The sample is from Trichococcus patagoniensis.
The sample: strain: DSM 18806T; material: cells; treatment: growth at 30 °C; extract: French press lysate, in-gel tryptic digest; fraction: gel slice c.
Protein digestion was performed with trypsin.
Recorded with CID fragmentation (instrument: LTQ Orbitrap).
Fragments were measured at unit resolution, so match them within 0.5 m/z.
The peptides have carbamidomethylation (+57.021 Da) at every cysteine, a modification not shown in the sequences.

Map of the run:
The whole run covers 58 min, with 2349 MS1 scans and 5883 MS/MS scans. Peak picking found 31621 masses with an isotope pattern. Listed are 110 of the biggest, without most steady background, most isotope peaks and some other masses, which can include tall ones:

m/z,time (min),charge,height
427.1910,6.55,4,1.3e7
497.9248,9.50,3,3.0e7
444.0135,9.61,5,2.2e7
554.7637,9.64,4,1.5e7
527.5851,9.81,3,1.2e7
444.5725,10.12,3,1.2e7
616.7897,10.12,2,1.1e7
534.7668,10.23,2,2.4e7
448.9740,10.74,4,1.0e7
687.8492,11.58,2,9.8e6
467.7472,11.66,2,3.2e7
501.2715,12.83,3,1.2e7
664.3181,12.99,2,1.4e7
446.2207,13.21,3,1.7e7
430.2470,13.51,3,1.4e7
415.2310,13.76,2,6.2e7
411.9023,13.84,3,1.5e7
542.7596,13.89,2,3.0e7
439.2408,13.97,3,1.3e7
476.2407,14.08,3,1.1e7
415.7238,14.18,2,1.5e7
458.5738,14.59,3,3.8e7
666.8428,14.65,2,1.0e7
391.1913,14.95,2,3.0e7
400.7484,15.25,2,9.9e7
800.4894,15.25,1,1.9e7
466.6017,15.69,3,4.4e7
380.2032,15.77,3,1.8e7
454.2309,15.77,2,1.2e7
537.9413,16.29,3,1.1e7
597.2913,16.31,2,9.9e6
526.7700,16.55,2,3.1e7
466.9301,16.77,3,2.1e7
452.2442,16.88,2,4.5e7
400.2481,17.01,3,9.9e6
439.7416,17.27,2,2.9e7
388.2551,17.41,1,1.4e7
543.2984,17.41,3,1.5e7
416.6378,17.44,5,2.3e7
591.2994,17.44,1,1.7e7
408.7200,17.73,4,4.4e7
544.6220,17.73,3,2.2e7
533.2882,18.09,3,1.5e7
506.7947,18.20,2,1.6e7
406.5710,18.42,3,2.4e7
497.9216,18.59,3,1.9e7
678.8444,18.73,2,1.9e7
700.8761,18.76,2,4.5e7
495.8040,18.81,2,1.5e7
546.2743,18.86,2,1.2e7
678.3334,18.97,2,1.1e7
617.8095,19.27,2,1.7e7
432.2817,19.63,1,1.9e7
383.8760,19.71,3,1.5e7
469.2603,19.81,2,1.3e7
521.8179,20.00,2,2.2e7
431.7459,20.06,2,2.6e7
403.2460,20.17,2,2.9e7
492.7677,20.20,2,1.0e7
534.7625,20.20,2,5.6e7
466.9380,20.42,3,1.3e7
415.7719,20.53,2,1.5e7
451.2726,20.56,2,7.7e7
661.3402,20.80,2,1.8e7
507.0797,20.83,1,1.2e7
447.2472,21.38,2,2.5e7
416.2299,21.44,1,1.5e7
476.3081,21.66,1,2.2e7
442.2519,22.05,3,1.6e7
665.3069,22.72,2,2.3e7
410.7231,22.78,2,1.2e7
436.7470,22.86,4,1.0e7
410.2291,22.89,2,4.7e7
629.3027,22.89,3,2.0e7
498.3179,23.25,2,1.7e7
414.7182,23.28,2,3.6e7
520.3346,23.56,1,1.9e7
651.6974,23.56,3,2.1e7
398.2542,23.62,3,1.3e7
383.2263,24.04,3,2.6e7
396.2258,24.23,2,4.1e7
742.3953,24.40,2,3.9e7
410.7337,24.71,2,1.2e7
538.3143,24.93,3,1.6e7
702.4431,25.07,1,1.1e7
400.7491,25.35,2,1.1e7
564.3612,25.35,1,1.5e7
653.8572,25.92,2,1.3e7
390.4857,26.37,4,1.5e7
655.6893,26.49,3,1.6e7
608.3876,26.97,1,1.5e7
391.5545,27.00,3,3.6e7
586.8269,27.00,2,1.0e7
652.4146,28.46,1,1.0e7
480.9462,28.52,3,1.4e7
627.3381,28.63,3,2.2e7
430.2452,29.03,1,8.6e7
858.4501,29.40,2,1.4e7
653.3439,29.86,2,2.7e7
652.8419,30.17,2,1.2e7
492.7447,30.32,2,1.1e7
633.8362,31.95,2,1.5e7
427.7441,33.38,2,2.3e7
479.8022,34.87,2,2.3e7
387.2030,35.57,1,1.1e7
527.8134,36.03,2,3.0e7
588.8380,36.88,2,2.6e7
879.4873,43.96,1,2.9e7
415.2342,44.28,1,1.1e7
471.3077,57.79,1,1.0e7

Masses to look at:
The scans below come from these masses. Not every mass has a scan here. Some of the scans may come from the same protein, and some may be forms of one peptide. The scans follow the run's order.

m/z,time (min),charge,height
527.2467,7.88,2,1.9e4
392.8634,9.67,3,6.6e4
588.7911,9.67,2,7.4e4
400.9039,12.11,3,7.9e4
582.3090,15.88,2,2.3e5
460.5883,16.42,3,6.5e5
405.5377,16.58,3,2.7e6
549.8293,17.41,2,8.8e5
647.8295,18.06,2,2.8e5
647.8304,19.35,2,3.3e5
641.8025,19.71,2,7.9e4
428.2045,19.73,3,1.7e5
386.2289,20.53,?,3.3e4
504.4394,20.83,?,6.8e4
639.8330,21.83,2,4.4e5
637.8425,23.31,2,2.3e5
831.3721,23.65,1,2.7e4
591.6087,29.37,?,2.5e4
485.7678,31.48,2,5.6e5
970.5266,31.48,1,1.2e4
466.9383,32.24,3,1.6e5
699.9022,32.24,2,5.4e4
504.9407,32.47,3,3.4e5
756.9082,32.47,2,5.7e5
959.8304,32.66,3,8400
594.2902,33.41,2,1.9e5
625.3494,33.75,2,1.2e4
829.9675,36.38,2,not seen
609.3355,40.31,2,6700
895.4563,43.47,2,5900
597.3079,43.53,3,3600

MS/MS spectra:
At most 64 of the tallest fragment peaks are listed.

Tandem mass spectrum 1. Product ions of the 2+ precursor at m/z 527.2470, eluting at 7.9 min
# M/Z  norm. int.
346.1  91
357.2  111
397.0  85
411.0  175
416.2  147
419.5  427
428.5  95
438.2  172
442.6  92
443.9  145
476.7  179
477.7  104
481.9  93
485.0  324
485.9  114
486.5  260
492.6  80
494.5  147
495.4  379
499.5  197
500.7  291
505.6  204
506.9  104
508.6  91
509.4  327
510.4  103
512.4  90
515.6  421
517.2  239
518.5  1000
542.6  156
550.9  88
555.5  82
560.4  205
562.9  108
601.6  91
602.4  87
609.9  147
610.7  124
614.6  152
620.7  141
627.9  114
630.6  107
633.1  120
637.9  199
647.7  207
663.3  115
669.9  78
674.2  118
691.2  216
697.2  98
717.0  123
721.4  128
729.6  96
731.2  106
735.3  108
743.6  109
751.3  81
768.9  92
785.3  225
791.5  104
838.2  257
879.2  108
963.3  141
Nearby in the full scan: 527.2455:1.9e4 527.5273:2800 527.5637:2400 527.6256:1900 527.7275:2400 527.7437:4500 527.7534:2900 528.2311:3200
Ions assigned: 346.1 -> b(3)-NH3 or y(5)^2; 416.2 -> y(3); 419.5 -> y(6)^2; 518.5 -> precursor-H2O^2; 691.2 -> y(5); 751.3 -> b(6); 838.2 -> y(6); 879.2 -> b(7)
Peptide matches:
1. TNM[+15.9949]QM[+15.9949]LQR	99%

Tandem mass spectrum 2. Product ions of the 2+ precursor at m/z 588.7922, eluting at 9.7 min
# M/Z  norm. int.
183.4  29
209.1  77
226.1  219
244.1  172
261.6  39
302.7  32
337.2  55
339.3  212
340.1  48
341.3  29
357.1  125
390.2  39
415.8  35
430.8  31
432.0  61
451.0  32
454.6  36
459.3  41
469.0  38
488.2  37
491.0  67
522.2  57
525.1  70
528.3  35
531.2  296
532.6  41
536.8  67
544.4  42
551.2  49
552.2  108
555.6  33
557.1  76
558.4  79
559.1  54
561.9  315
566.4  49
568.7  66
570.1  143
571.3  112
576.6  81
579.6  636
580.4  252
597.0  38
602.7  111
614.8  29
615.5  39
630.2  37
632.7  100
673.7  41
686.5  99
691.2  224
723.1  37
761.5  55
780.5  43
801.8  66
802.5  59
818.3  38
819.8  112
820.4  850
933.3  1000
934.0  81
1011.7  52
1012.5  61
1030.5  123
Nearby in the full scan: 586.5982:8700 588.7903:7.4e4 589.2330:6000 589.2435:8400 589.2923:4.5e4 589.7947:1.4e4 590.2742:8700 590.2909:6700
Ions assigned: 226.1 -> b(2)-H2O; 244.1 -> b(2); 339.3 -> b(3)-H2O; 357.1 -> b(3); 390.2 -> y(4); 491.0 -> y(5); 531.2 -> y(10)^2; 561.9 -> y(6); 579.6 -> precursor-H2O^2; 686.5 -> b(6); 691.2 -> y(7); 820.4 -> y(8); 933.3 -> y(9); 1012.5 -> b(10)-H2O; 1030.5 -> b(10)
Peptide matches:
1. DKIEEATGGEK	99%

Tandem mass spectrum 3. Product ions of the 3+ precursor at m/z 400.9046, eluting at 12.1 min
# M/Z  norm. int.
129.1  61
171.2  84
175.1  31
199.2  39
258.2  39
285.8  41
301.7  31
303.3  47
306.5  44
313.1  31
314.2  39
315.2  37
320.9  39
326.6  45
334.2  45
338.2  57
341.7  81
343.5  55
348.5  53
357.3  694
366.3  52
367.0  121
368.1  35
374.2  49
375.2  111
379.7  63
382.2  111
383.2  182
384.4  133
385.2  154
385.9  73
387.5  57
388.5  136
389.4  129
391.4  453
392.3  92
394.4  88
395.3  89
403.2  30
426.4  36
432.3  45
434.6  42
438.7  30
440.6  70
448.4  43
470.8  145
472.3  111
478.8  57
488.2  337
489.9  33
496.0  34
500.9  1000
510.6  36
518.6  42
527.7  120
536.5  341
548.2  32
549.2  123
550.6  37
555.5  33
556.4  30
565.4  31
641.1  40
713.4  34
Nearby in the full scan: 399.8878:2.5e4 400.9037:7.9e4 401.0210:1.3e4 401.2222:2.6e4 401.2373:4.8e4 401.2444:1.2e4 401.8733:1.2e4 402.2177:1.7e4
Ions assigned: 175.1 -> y(1); 258.2 -> b(2); 357.3 -> y(6)^2 or b(6)^2; 375.2 -> y(3); 395.3 -> precursor-H2O^3; 472.3 -> y(8)^2; 488.2 -> y(4) or b(4); 536.5 -> y(9)^2
Peptide matches:
1. KETEPKITVR	98%

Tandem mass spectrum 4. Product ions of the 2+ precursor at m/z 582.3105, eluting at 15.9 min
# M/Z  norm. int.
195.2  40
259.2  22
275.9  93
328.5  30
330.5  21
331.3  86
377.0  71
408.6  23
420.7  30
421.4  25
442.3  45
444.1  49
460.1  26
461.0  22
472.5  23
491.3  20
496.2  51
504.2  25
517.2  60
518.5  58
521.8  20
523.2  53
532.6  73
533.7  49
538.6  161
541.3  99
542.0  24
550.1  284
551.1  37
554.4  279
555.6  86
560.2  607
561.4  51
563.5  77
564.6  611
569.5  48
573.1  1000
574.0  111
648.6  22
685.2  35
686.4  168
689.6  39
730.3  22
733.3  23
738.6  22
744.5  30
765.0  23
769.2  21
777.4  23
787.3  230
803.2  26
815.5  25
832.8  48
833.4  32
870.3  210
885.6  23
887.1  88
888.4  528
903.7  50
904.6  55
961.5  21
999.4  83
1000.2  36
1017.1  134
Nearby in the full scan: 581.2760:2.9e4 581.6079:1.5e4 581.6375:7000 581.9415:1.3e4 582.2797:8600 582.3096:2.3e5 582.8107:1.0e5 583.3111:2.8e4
Ions assigned: 275.9 -> b(2); 331.3 -> y(3); 377.0 -> b(3); 444.1 -> y(4); 460.1 -> b(4)-H2O; 554.4 -> y(5)-H2O; 555.6 -> y(5)-H2O iso1; 573.1 -> precursor-H2O^2; 686.4 -> y(6); 787.3 -> y(7); 833.4 -> b(7); 888.4 -> y(8); 999.4 -> b(9)-H2O or y(9)-NH3
Peptide matches:
1. M[+15.9949]QTTNQIALK	99%

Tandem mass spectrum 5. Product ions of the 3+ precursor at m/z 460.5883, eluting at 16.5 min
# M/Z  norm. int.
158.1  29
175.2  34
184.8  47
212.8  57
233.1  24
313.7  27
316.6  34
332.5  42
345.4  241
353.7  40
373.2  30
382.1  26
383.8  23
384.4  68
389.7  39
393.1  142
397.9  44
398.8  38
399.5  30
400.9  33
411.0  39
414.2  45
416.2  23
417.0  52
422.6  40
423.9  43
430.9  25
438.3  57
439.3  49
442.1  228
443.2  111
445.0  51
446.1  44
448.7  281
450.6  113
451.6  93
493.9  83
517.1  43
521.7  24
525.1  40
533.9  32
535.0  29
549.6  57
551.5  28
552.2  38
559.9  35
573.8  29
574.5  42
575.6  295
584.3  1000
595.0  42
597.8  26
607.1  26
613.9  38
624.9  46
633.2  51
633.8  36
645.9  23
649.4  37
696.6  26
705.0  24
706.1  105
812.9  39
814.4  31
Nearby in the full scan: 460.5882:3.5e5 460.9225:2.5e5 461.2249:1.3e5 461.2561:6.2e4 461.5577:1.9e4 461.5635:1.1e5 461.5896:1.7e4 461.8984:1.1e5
Ions assigned: 393.1 -> y(3); 442.1 -> b(4); 493.9 -> b(9)^2; 575.6 -> y(10)-H2O^2 or y(10)-NH3^2; 584.3 -> y(10)^2
Peptide matches:
1. IVTQM[+15.9949]KNGVFAR	99%

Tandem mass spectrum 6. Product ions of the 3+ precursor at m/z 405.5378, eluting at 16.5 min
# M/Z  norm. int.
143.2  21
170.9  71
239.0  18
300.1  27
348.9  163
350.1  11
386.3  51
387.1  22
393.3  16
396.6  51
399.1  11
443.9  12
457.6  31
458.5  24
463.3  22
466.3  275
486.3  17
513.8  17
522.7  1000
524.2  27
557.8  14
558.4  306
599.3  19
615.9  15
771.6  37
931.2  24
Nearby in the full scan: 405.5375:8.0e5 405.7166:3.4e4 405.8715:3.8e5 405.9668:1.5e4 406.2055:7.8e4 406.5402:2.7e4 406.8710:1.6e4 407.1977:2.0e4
Ions assigned: 170.9 -> b(2); 348.9 -> y(9)^3 or y(6)-H2O^2; 386.3 -> y(7)^2; 399.1 -> y(3); 466.3 -> y(8)^2; 522.7 -> y(9)^2; 558.4 -> y(10)^2; 931.2 -> y(8)
Peptide matches:
1. VAICGDLSHSR	99%

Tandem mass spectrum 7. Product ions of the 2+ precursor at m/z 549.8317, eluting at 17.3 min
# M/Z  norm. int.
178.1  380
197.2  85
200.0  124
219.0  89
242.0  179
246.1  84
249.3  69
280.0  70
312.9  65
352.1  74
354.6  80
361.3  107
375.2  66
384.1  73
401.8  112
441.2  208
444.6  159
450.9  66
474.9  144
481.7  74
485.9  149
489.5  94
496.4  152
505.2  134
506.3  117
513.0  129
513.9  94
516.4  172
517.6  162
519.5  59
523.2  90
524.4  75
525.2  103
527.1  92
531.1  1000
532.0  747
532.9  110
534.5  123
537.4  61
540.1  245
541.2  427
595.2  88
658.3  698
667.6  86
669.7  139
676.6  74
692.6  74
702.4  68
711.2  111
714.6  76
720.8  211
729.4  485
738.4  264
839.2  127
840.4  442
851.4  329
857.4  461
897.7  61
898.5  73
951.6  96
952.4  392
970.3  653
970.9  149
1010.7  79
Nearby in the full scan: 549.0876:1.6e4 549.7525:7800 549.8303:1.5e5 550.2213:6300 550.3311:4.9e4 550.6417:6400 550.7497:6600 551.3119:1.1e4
Ions assigned: 242.0 -> b(2); 352.1 -> b(3)-H2O; 361.3 -> y(3); 441.2 -> b(4); 485.9 -> y(9)^2; 541.2 -> precursor-H2O^2; 658.3 -> y(6); 729.4 -> y(7); 738.4 -> b(7); 851.4 -> b(8); 857.4 -> y(8); 952.4 -> b(9); 970.3 -> y(9)
Peptide matches:
1. KLQAPAELTK	99%

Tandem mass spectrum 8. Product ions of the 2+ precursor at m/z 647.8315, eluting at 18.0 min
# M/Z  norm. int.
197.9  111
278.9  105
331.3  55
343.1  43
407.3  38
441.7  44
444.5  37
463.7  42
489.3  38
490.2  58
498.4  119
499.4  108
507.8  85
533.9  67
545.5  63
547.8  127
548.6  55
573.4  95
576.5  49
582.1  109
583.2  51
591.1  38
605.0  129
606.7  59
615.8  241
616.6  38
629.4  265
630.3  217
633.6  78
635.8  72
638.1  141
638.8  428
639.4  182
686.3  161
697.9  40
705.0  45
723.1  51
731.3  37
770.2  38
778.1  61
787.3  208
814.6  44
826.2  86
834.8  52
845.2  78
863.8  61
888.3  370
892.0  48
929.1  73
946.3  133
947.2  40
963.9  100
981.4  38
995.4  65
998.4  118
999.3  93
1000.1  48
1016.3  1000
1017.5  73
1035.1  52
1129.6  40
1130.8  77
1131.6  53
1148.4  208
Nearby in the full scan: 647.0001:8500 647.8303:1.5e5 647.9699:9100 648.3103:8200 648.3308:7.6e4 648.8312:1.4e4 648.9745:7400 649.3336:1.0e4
Against scan 4, the neutral mass is about 131.04 Da heavier. Recurring here: that scan's y(6), y(7) and y(8).
Ions assigned: 278.9 -> b(2); 582.1 -> y(10)^2; 591.1 -> b(5)-H2O; 638.8 -> precursor-H2O^2; 639.4 -> precursor-NH3^2; 686.3 -> y(6); 723.1 -> b(6); 770.2 -> y(7)-NH3; 787.3 -> y(7); 888.3 -> y(8); 946.3 -> b(8)-H2O; 998.4 -> y(9)-H2O; 999.3 -> y(9)-H2O iso1; 1016.3 -> y(9); 1017.5 -> y(9) iso1; 1148.4 -> b(10)
Peptide matches:
1. MM[+15.9949]QTTNQIALK	75%
2. M[+15.9949]MQTTNQIALK	20%
The fragments leave the site open.

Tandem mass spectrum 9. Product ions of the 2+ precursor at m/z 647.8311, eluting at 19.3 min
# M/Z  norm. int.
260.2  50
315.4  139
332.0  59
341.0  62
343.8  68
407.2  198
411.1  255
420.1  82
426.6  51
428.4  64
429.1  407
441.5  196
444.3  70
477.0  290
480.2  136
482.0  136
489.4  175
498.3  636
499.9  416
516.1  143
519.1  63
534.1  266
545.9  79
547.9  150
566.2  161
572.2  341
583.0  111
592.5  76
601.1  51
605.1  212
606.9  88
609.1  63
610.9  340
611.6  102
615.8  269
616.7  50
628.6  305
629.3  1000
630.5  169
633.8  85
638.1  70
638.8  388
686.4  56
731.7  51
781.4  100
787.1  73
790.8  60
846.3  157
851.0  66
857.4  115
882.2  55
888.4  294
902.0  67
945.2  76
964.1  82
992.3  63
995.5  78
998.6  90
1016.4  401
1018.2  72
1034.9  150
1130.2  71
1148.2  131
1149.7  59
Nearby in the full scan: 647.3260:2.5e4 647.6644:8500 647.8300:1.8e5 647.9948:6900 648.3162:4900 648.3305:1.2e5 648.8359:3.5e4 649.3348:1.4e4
Relative to scan 4, the neutral mass is about 131.04 Da heavier. The peaks in common include that scan's y(4), y(6) and y(8). Shifted by that mass: scan 4's b(2) to 407.2 (b(3) here), b(7) to 964.1 (b(8) here).
Ions assigned: 260.2 -> y(2); 343.8 -> y(6)^2; 407.2 -> b(3); 444.3 -> y(4); 480.2 -> a(4); 572.2 -> y(5); 609.1 -> b(5); 638.8 -> precursor-H2O^2; 686.4 -> y(6); 888.4 -> y(8); 964.1 -> b(8); 1016.4 -> y(9); 1018.2 -> b(9)-NH3; 1148.2 -> b(10)
Peptide matches:
1. M[+15.9949]MQTTNQIALK	75%
2. MM[+15.9949]QTTNQIALK	25%
The fragments leave the site open.

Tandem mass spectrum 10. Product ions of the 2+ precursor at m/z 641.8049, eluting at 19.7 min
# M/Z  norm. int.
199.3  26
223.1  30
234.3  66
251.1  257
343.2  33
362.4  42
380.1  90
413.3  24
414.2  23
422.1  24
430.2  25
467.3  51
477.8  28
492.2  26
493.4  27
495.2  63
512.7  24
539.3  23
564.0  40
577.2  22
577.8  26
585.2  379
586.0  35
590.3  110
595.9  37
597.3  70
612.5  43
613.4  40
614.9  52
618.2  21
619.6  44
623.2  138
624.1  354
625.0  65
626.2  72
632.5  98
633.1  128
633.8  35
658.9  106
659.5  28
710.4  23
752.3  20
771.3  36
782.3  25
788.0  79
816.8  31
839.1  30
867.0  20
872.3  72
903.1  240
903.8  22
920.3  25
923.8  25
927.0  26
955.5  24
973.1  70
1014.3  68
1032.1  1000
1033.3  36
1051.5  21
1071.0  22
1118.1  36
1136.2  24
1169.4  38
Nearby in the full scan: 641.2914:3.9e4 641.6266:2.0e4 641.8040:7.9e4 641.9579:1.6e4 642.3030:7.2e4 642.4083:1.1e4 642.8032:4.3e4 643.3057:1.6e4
Ions assigned: 251.1 -> b(2); 380.1 -> b(3); 585.2 -> y(9)^2; 624.1 -> b(5); 625.0 -> b(5) iso1; 632.5 -> precursor-H2O^2; 658.9 -> y(5); 872.3 -> b(7); 903.1 -> y(7); 973.1 -> b(8); 1014.3 -> y(8)-H2O; 1032.1 -> y(8); 1033.3 -> y(8) iso1; 1136.2 -> b(9); 1169.4 -> y(9)
Peptide matches:
1. LHEDEFTTYK	99%

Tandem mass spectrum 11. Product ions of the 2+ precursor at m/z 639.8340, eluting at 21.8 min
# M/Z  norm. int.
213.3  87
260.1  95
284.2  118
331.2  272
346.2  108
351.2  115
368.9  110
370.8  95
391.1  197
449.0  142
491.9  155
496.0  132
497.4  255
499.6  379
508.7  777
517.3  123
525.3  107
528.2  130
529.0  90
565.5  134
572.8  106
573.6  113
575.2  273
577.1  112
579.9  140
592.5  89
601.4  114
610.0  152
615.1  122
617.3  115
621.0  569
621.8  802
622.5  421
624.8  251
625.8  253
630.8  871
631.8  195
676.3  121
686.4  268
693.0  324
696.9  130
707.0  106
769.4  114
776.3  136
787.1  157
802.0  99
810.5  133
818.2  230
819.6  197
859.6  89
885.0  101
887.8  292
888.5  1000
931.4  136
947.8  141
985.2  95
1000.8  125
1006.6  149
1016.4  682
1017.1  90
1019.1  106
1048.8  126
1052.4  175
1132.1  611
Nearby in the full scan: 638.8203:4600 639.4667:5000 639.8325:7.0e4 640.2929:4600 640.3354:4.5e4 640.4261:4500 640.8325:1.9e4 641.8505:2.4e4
Relative to scan 4, this peptide measures about 115.05 Da heavier. Shared peaks include that scan's y(3), y(6) and y(8). Shifted by that mass: scan 4's b(2) to 391.1 (b(3) here).
Ions assigned: 260.1 -> y(2); 331.2 -> y(3); 391.1 -> b(3); 508.7 -> y(9)^2; 575.2 -> b(5)-H2O; 630.8 -> precursor-H2O^2; 686.4 -> y(6); 769.4 -> y(7)-H2O; 818.2 -> b(7)-NH3; 888.5 -> y(8); 1016.4 -> y(9)
Peptide matches:
1. MMQTTNQIALK	99%

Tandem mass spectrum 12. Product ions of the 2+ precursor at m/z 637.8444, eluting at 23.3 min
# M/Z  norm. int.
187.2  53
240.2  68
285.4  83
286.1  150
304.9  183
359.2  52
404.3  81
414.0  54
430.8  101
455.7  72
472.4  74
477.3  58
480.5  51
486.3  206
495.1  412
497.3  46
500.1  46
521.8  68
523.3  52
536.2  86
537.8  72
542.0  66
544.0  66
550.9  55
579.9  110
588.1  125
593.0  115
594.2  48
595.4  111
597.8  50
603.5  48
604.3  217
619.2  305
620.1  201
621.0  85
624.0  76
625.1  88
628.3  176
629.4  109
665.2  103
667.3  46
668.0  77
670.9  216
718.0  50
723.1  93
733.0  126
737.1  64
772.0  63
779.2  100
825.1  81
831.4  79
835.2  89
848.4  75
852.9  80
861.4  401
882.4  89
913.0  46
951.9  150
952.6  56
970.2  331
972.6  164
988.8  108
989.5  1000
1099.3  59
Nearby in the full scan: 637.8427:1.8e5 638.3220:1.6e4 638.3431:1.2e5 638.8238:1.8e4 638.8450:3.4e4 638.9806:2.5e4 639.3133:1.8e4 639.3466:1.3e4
Ions assigned: 286.1 -> b(2); 304.9 -> y(3); 404.3 -> y(4); 414.0 -> b(3); 486.3 -> y(9)-H2O^2; 495.1 -> y(9)^2; 500.1 -> y(5)-NH3; 542.0 -> b(4); 588.1 -> y(10)^2; 604.3 -> y(6); 670.9 -> b(5); 733.0 -> y(7); 861.4 -> y(8); 970.2 -> b(8); 989.5 -> y(9)
Peptide matches:
1. VWQQESIVSAK	99%

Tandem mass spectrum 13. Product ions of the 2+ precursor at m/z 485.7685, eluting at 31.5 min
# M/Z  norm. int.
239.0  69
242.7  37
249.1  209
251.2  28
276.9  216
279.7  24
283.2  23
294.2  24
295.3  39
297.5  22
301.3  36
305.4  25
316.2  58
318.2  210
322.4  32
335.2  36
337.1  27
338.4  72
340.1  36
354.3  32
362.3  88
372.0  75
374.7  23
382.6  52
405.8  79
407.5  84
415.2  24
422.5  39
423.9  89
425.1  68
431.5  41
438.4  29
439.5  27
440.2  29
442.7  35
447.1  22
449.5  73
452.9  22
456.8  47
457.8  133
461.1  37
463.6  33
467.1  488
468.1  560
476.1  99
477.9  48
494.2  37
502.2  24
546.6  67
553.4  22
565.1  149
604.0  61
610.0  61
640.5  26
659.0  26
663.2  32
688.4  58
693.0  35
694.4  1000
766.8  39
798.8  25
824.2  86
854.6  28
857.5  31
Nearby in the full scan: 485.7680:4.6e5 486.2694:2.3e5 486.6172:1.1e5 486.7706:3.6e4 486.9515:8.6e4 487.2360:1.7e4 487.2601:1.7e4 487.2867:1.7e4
Ions assigned: 249.1 -> a(2); 276.9 -> b(2); 476.1 -> y(4)-H2O; 494.2 -> y(4); 565.1 -> y(5); 694.4 -> y(6); 824.2 -> b(7)
Peptide matches:
1. LYEASLFK	99%

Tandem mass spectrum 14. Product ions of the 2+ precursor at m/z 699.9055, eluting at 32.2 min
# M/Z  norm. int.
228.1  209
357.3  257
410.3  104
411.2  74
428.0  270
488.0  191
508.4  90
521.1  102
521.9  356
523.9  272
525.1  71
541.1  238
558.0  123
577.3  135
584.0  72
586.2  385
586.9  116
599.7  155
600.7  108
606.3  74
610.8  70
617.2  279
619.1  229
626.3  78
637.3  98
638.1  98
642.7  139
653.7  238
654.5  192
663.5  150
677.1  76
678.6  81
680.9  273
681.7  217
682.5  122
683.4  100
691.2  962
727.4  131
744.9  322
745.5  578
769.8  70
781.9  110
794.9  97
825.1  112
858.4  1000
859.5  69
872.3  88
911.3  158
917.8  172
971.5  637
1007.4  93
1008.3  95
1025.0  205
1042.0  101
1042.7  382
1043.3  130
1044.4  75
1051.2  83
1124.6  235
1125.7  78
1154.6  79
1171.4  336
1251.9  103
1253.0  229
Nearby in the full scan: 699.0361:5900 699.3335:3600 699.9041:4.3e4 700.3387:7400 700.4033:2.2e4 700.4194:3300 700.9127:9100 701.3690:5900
Ions assigned: 228.1 -> b(2); 357.3 -> b(3) or y(3)-NH3; 410.3 -> b(4)-H2O; 428.0 -> b(4); 488.0 -> y(4); 521.9 -> y(9)^2; 541.1 -> b(5); 586.2 -> y(10)^2; 617.2 -> y(5); 626.3 -> a(6); 637.3 -> b(6)-NH3; 691.2 -> precursor-H2O^2; 727.4 -> y(6)-H2O; 745.5 -> y(6); 858.4 -> y(7); 859.5 -> y(7) iso1; 911.3 -> b(8); 971.5 -> y(8); 1007.4 -> b(9)-H2O; 1042.7 -> y(9); 1124.6 -> b(10); 1125.7 -> b(10) iso1; 1154.6 -> y(10)-NH3; 1171.4 -> y(10)
Peptide matches:
1. NLEALIKENVQK	99%

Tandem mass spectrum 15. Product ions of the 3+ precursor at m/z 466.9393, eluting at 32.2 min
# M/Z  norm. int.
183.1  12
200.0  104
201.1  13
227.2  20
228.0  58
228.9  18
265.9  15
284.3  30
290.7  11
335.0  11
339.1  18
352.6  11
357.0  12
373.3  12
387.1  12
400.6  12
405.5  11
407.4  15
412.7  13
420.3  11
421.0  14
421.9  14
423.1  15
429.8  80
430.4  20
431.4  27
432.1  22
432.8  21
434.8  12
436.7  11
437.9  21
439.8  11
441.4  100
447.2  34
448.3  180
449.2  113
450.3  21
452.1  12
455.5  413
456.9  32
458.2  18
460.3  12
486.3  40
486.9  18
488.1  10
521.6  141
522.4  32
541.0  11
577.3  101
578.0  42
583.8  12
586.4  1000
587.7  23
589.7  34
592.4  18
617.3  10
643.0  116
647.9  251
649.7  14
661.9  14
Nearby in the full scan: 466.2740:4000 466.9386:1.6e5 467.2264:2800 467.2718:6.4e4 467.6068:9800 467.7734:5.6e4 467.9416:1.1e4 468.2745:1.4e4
The same neutral mass as scan 14, at another charge and at about the same time. Recurring here: scan 14's b(2), y(9)^2 and y(10)^2.
Ions assigned: 200.0 -> a(2); 228.0 -> b(2); 429.8 -> y(7)^2; 486.3 -> y(8)^2; 521.6 -> y(9)^2; 577.3 -> y(10)-H2O^2; 586.4 -> y(10)^2; 643.0 -> y(11)^2
Peptide matches:
1. NLEALIKENVQK	99%

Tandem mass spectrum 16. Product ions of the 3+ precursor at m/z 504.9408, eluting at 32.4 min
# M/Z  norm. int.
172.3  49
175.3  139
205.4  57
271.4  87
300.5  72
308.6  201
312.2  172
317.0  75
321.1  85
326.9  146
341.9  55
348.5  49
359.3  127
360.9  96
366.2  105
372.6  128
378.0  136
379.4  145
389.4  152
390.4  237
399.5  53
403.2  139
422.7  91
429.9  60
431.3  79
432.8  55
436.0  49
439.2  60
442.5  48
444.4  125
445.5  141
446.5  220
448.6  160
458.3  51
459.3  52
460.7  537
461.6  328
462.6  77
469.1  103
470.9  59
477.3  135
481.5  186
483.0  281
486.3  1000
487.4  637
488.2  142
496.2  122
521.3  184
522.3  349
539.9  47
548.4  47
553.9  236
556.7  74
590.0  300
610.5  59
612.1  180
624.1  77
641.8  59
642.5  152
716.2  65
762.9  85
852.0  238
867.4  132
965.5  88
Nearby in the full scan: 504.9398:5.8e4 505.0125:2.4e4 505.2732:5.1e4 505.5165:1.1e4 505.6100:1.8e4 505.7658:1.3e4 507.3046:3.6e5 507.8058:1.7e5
Ions assigned: 175.3 -> y(1); 390.4 -> y(3); 444.4 -> y(4)-NH3 or a(5); 548.4 -> y(5); 642.5 -> b(7); 965.5 -> b(10)
Peptide matches:
1. AAEEAGIPILSAQSR	99%

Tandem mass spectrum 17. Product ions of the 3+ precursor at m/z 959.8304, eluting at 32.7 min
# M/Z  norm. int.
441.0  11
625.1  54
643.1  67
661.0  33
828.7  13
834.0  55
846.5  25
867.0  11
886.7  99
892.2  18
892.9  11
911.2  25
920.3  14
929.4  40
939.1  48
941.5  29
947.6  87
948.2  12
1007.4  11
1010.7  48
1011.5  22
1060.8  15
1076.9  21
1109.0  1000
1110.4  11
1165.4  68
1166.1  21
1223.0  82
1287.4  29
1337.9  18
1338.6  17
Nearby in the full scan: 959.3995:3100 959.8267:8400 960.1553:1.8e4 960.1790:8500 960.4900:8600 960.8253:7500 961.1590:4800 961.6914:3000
Ions assigned: 846.5 -> y(15)^2; 886.7 -> y(24)-H2O^3; 911.2 -> y(16)^2; 1011.5 -> y(18)^2; 1109.0 -> y(20)^2; 1165.4 -> y(21)^2; 1223.0 -> y(22)^2
Peptide matches:
1. TTTEDLPVVTEPEM[+15.9949]VTVM[+15.9949]KNDAILAK	90%

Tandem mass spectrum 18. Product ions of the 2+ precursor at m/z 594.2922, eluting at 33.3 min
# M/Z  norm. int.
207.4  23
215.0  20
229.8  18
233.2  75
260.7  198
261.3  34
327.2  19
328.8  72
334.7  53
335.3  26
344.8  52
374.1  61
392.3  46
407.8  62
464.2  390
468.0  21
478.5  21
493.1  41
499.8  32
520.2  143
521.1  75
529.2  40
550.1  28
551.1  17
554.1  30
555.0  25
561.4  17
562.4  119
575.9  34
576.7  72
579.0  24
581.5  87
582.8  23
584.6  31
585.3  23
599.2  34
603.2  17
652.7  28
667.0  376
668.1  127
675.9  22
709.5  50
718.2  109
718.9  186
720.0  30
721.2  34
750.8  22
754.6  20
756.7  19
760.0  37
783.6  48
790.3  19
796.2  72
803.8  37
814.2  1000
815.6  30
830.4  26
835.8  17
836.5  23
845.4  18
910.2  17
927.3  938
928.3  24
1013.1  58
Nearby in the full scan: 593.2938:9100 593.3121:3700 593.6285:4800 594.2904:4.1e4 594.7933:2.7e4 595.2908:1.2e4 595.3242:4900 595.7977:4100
Ions assigned: 260.7 -> y(4)^2 or b(2); 464.2 -> y(7)^2; 520.2 -> y(4); 667.0 -> y(5); 796.2 -> b(6); 814.2 -> y(6); 927.3 -> y(7); 928.3 -> y(7) iso1; 1013.1 -> b(8)
Peptide matches:
1. FIIFM[+15.9949]QGCR	99%

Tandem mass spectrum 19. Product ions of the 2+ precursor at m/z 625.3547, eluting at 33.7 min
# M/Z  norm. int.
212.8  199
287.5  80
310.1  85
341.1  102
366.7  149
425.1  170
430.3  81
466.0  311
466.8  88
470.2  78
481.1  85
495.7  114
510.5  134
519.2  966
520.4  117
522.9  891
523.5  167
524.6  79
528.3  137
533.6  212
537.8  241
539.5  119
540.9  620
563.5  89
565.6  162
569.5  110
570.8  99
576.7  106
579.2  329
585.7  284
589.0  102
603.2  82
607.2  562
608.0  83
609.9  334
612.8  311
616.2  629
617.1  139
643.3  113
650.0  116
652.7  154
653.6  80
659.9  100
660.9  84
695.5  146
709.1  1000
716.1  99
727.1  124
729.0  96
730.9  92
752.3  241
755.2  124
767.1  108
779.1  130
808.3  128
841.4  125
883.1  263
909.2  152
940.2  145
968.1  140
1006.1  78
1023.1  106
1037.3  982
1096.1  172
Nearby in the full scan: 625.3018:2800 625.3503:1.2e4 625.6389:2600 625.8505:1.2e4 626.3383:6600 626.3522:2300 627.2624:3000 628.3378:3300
Ions assigned: 212.8 -> b(2); 310.1 -> y(2); 341.1 -> b(3); 425.1 -> b(4)-NH3; 466.0 -> y(4); 466.8 -> y(4) iso1; 519.2 -> y(9)^2; 522.9 -> y(5); 540.9 -> b(5); 616.2 -> precursor-H2O^2; 709.1 -> y(6); 727.1 -> b(6); 767.1 -> b(7)-NH3; 808.3 -> y(7); 883.1 -> b(8); 909.2 -> y(8); 940.2 -> b(9); 1037.3 -> y(9)
Peptide matches:
1. VIQTVWGVGYK	99%

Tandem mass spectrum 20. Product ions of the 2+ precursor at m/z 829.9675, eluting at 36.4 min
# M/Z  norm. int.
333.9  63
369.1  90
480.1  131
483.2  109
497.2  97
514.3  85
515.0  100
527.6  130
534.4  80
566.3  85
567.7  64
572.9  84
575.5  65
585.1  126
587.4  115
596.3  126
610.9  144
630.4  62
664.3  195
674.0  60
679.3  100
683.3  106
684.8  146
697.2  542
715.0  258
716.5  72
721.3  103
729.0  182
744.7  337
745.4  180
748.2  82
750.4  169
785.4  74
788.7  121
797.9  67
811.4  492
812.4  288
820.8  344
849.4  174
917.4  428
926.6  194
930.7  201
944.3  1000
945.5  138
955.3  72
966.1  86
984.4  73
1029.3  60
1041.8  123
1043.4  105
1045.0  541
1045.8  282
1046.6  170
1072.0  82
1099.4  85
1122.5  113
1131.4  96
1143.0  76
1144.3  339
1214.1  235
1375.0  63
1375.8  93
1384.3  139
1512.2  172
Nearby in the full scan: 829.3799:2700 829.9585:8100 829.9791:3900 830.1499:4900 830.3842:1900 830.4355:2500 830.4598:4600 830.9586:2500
Ions assigned: 515.0 -> b(6); 572.9 -> y(11)^2; 630.4 -> y(12)^2; 697.2 -> b(8)-H2O; 715.0 -> b(8); 744.7 -> y(15)^2; 820.8 -> precursor-H2O^2; 944.3 -> y(9); 945.5 -> y(9) iso1; 1144.3 -> y(11)
Peptide matches:
1. GLGGDDVTPIFAGALKK	99%

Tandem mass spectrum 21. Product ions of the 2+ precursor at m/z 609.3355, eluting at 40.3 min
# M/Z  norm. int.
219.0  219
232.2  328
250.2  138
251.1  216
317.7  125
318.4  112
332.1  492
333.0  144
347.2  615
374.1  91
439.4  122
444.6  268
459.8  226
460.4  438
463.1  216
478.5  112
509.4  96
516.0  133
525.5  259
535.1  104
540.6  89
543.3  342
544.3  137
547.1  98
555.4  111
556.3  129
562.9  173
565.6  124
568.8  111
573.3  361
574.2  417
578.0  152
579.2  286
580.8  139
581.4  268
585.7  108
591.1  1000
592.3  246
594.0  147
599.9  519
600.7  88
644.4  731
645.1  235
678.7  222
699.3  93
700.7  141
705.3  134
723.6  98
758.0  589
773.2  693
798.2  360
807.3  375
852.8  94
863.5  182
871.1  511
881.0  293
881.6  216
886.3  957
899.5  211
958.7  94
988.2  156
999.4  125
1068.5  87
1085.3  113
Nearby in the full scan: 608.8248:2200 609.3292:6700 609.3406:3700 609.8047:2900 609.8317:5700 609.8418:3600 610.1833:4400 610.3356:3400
Ions assigned: 219.0 -> b(2); 232.2 -> y(2); 332.1 -> b(3); 347.2 -> y(3); 460.4 -> y(4); 556.3 -> b(5)-H2O or y(5)-NH3; 573.3 -> y(5); 574.2 -> b(5); 599.9 -> precursor-H2O^2; 644.4 -> y(6); 773.2 -> y(7); 886.3 -> y(8); 999.4 -> y(9)
Peptide matches:
1. M[+15.9949]AILEAILN[+0.9840]GR	98%

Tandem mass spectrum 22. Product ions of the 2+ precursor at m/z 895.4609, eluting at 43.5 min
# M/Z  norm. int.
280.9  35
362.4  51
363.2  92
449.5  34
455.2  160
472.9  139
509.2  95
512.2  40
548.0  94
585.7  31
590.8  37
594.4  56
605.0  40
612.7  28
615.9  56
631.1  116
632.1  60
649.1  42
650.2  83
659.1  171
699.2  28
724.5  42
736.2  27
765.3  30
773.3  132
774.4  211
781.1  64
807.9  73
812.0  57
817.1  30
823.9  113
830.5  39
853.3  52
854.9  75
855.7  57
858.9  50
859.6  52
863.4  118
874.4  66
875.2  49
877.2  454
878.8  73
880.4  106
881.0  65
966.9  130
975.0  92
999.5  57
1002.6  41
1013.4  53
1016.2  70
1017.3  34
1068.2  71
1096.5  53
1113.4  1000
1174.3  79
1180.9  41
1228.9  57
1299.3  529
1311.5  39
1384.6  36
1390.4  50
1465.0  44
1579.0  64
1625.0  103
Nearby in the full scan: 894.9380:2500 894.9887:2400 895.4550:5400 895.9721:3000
Ions assigned: 472.9 -> b(4)-H2O; 548.0 -> y(10)-H2O^2; 649.1 -> a(5); 650.2 -> y(11)^2; 659.1 -> b(5)-H2O; 773.3 -> y(7); 774.4 -> y(13)^2 or b(6); 1096.5 -> y(10)-NH3; 1113.4 -> y(10); 1299.3 -> y(11)
Peptide matches:
1. ELTM[+15.9949]WPNESIIELAK	90%

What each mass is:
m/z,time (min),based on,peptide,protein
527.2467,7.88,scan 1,TNM[+15.9949]QM[+15.9949]LQR,pyrB
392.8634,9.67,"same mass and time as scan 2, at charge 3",DKIEEATGGEK,DNA-binding response OmpR family regulator (A0A2T5IID4)
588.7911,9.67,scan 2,DKIEEATGGEK,DNA-binding response OmpR family regulator (A0A2T5IID4)
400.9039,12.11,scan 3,KETEPKITVR,Glycosyl transferase family 2 (A0A2T5IQD1)
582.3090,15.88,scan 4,M[+15.9949]QTTNQIALK,pyrB
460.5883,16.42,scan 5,IVTQM[+15.9949]KNGVFAR,pyrB
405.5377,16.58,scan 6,VAICGDLSHSR,pyrB
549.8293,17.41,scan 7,KLQAPAELTK,hprK
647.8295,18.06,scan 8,MM[+15.9949]QTTNQIALK (site uncertain),pyrB
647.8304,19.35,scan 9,M[+15.9949]MQTTNQIALK (site uncertain),pyrB
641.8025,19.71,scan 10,LHEDEFTTYK,Glycosyl transferase family 2 (A0A2T5IQD1)
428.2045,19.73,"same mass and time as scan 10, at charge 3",LHEDEFTTYK,Glycosyl transferase family 2 (A0A2T5IQD1)
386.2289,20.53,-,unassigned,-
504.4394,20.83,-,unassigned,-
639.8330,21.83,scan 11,MMQTTNQIALK,pyrB
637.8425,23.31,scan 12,VWQQESIVSAK,DNA-binding response OmpR family regulator (A0A2T5IID4)
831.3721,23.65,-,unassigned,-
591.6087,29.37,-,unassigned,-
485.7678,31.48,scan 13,LYEASLFK,Glycosyl transferase family 2 (A0A2T5IQD1)
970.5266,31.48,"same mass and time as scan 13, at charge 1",LYEASLFK,Glycosyl transferase family 2 (A0A2T5IQD1)
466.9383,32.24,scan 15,NLEALIKENVQK,hprK
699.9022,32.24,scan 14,NLEALIKENVQK,hprK
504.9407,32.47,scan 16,AAEEAGIPILSAQSR,hprK
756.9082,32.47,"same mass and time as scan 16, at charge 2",AAEEAGIPILSAQSR,hprK
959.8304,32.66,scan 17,TTTEDLPVVTEPEM[+15.9949]VTVM[+15.9949]KNDAILAK,Glycosyl transferase family 2 (A0A2T5IQD1)
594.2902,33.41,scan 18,FIIFM[+15.9949]QGCR,Pyruvate formate-lyase-activating enzyme (A0A2T5IKW2)
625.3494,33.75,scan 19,VIQTVWGVGYK,DNA-binding response OmpR family regulator (A0A2T5IID4)
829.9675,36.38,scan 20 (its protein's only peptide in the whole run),GLGGDDVTPIFAGALKK,Replication initiation protein (A0A2T5I6V3) (rests on one peptide)
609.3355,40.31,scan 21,M[+15.9949]AILEAILN[+0.9840]GR,pyrB
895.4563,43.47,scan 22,ELTM[+15.9949]WPNESIIELAK,Pyruvate formate-lyase-activating enzyme (A0A2T5IKW2)
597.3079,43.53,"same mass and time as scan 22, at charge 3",ELTM[+15.9949]WPNESIIELAK,Pyruvate formate-lyase-activating enzyme (A0A2T5IKW2)

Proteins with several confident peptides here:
- Scans 1, 4, 5, 6, 8, 9, 11 and 21: 6 peptides of Aspartate carbamoyltransferase (pyrB, A0A2T5IL26). These scans cover residues 1-11, 163-173, 177-184 and 287-309 of its 313 residues.
- Scans 2, 12 and 19: 3 peptides of DNA-binding response OmpR family regulator (C8U37_1136, A0A2T5IID4). These scans cover residues 185-195 and 206-227 of its 230 residues.
- Scans 3, 10, 13 and 17: 4 peptides of Glycosyl transferase family 2 (C8U37_102138, A0A2T5IQD1). These scans cover residues 122-147, 166-173, 182-191 and 272-281 of its 324 residues.
- Scans 7, 14, 15 and 16: 3 peptides of HPr kinase/phosphorylase (hprK, A0A2T5IMG9). These scans cover residues 92-116 and 299-310 of its 312 residues.
- Scans 18 and 22: 2 peptides of Pyruvate formate-lyase-activating enzyme (C8U37_10828, A0A2T5IKW2). These scans cover residues 25-33 and 146-160 of its 253 residues.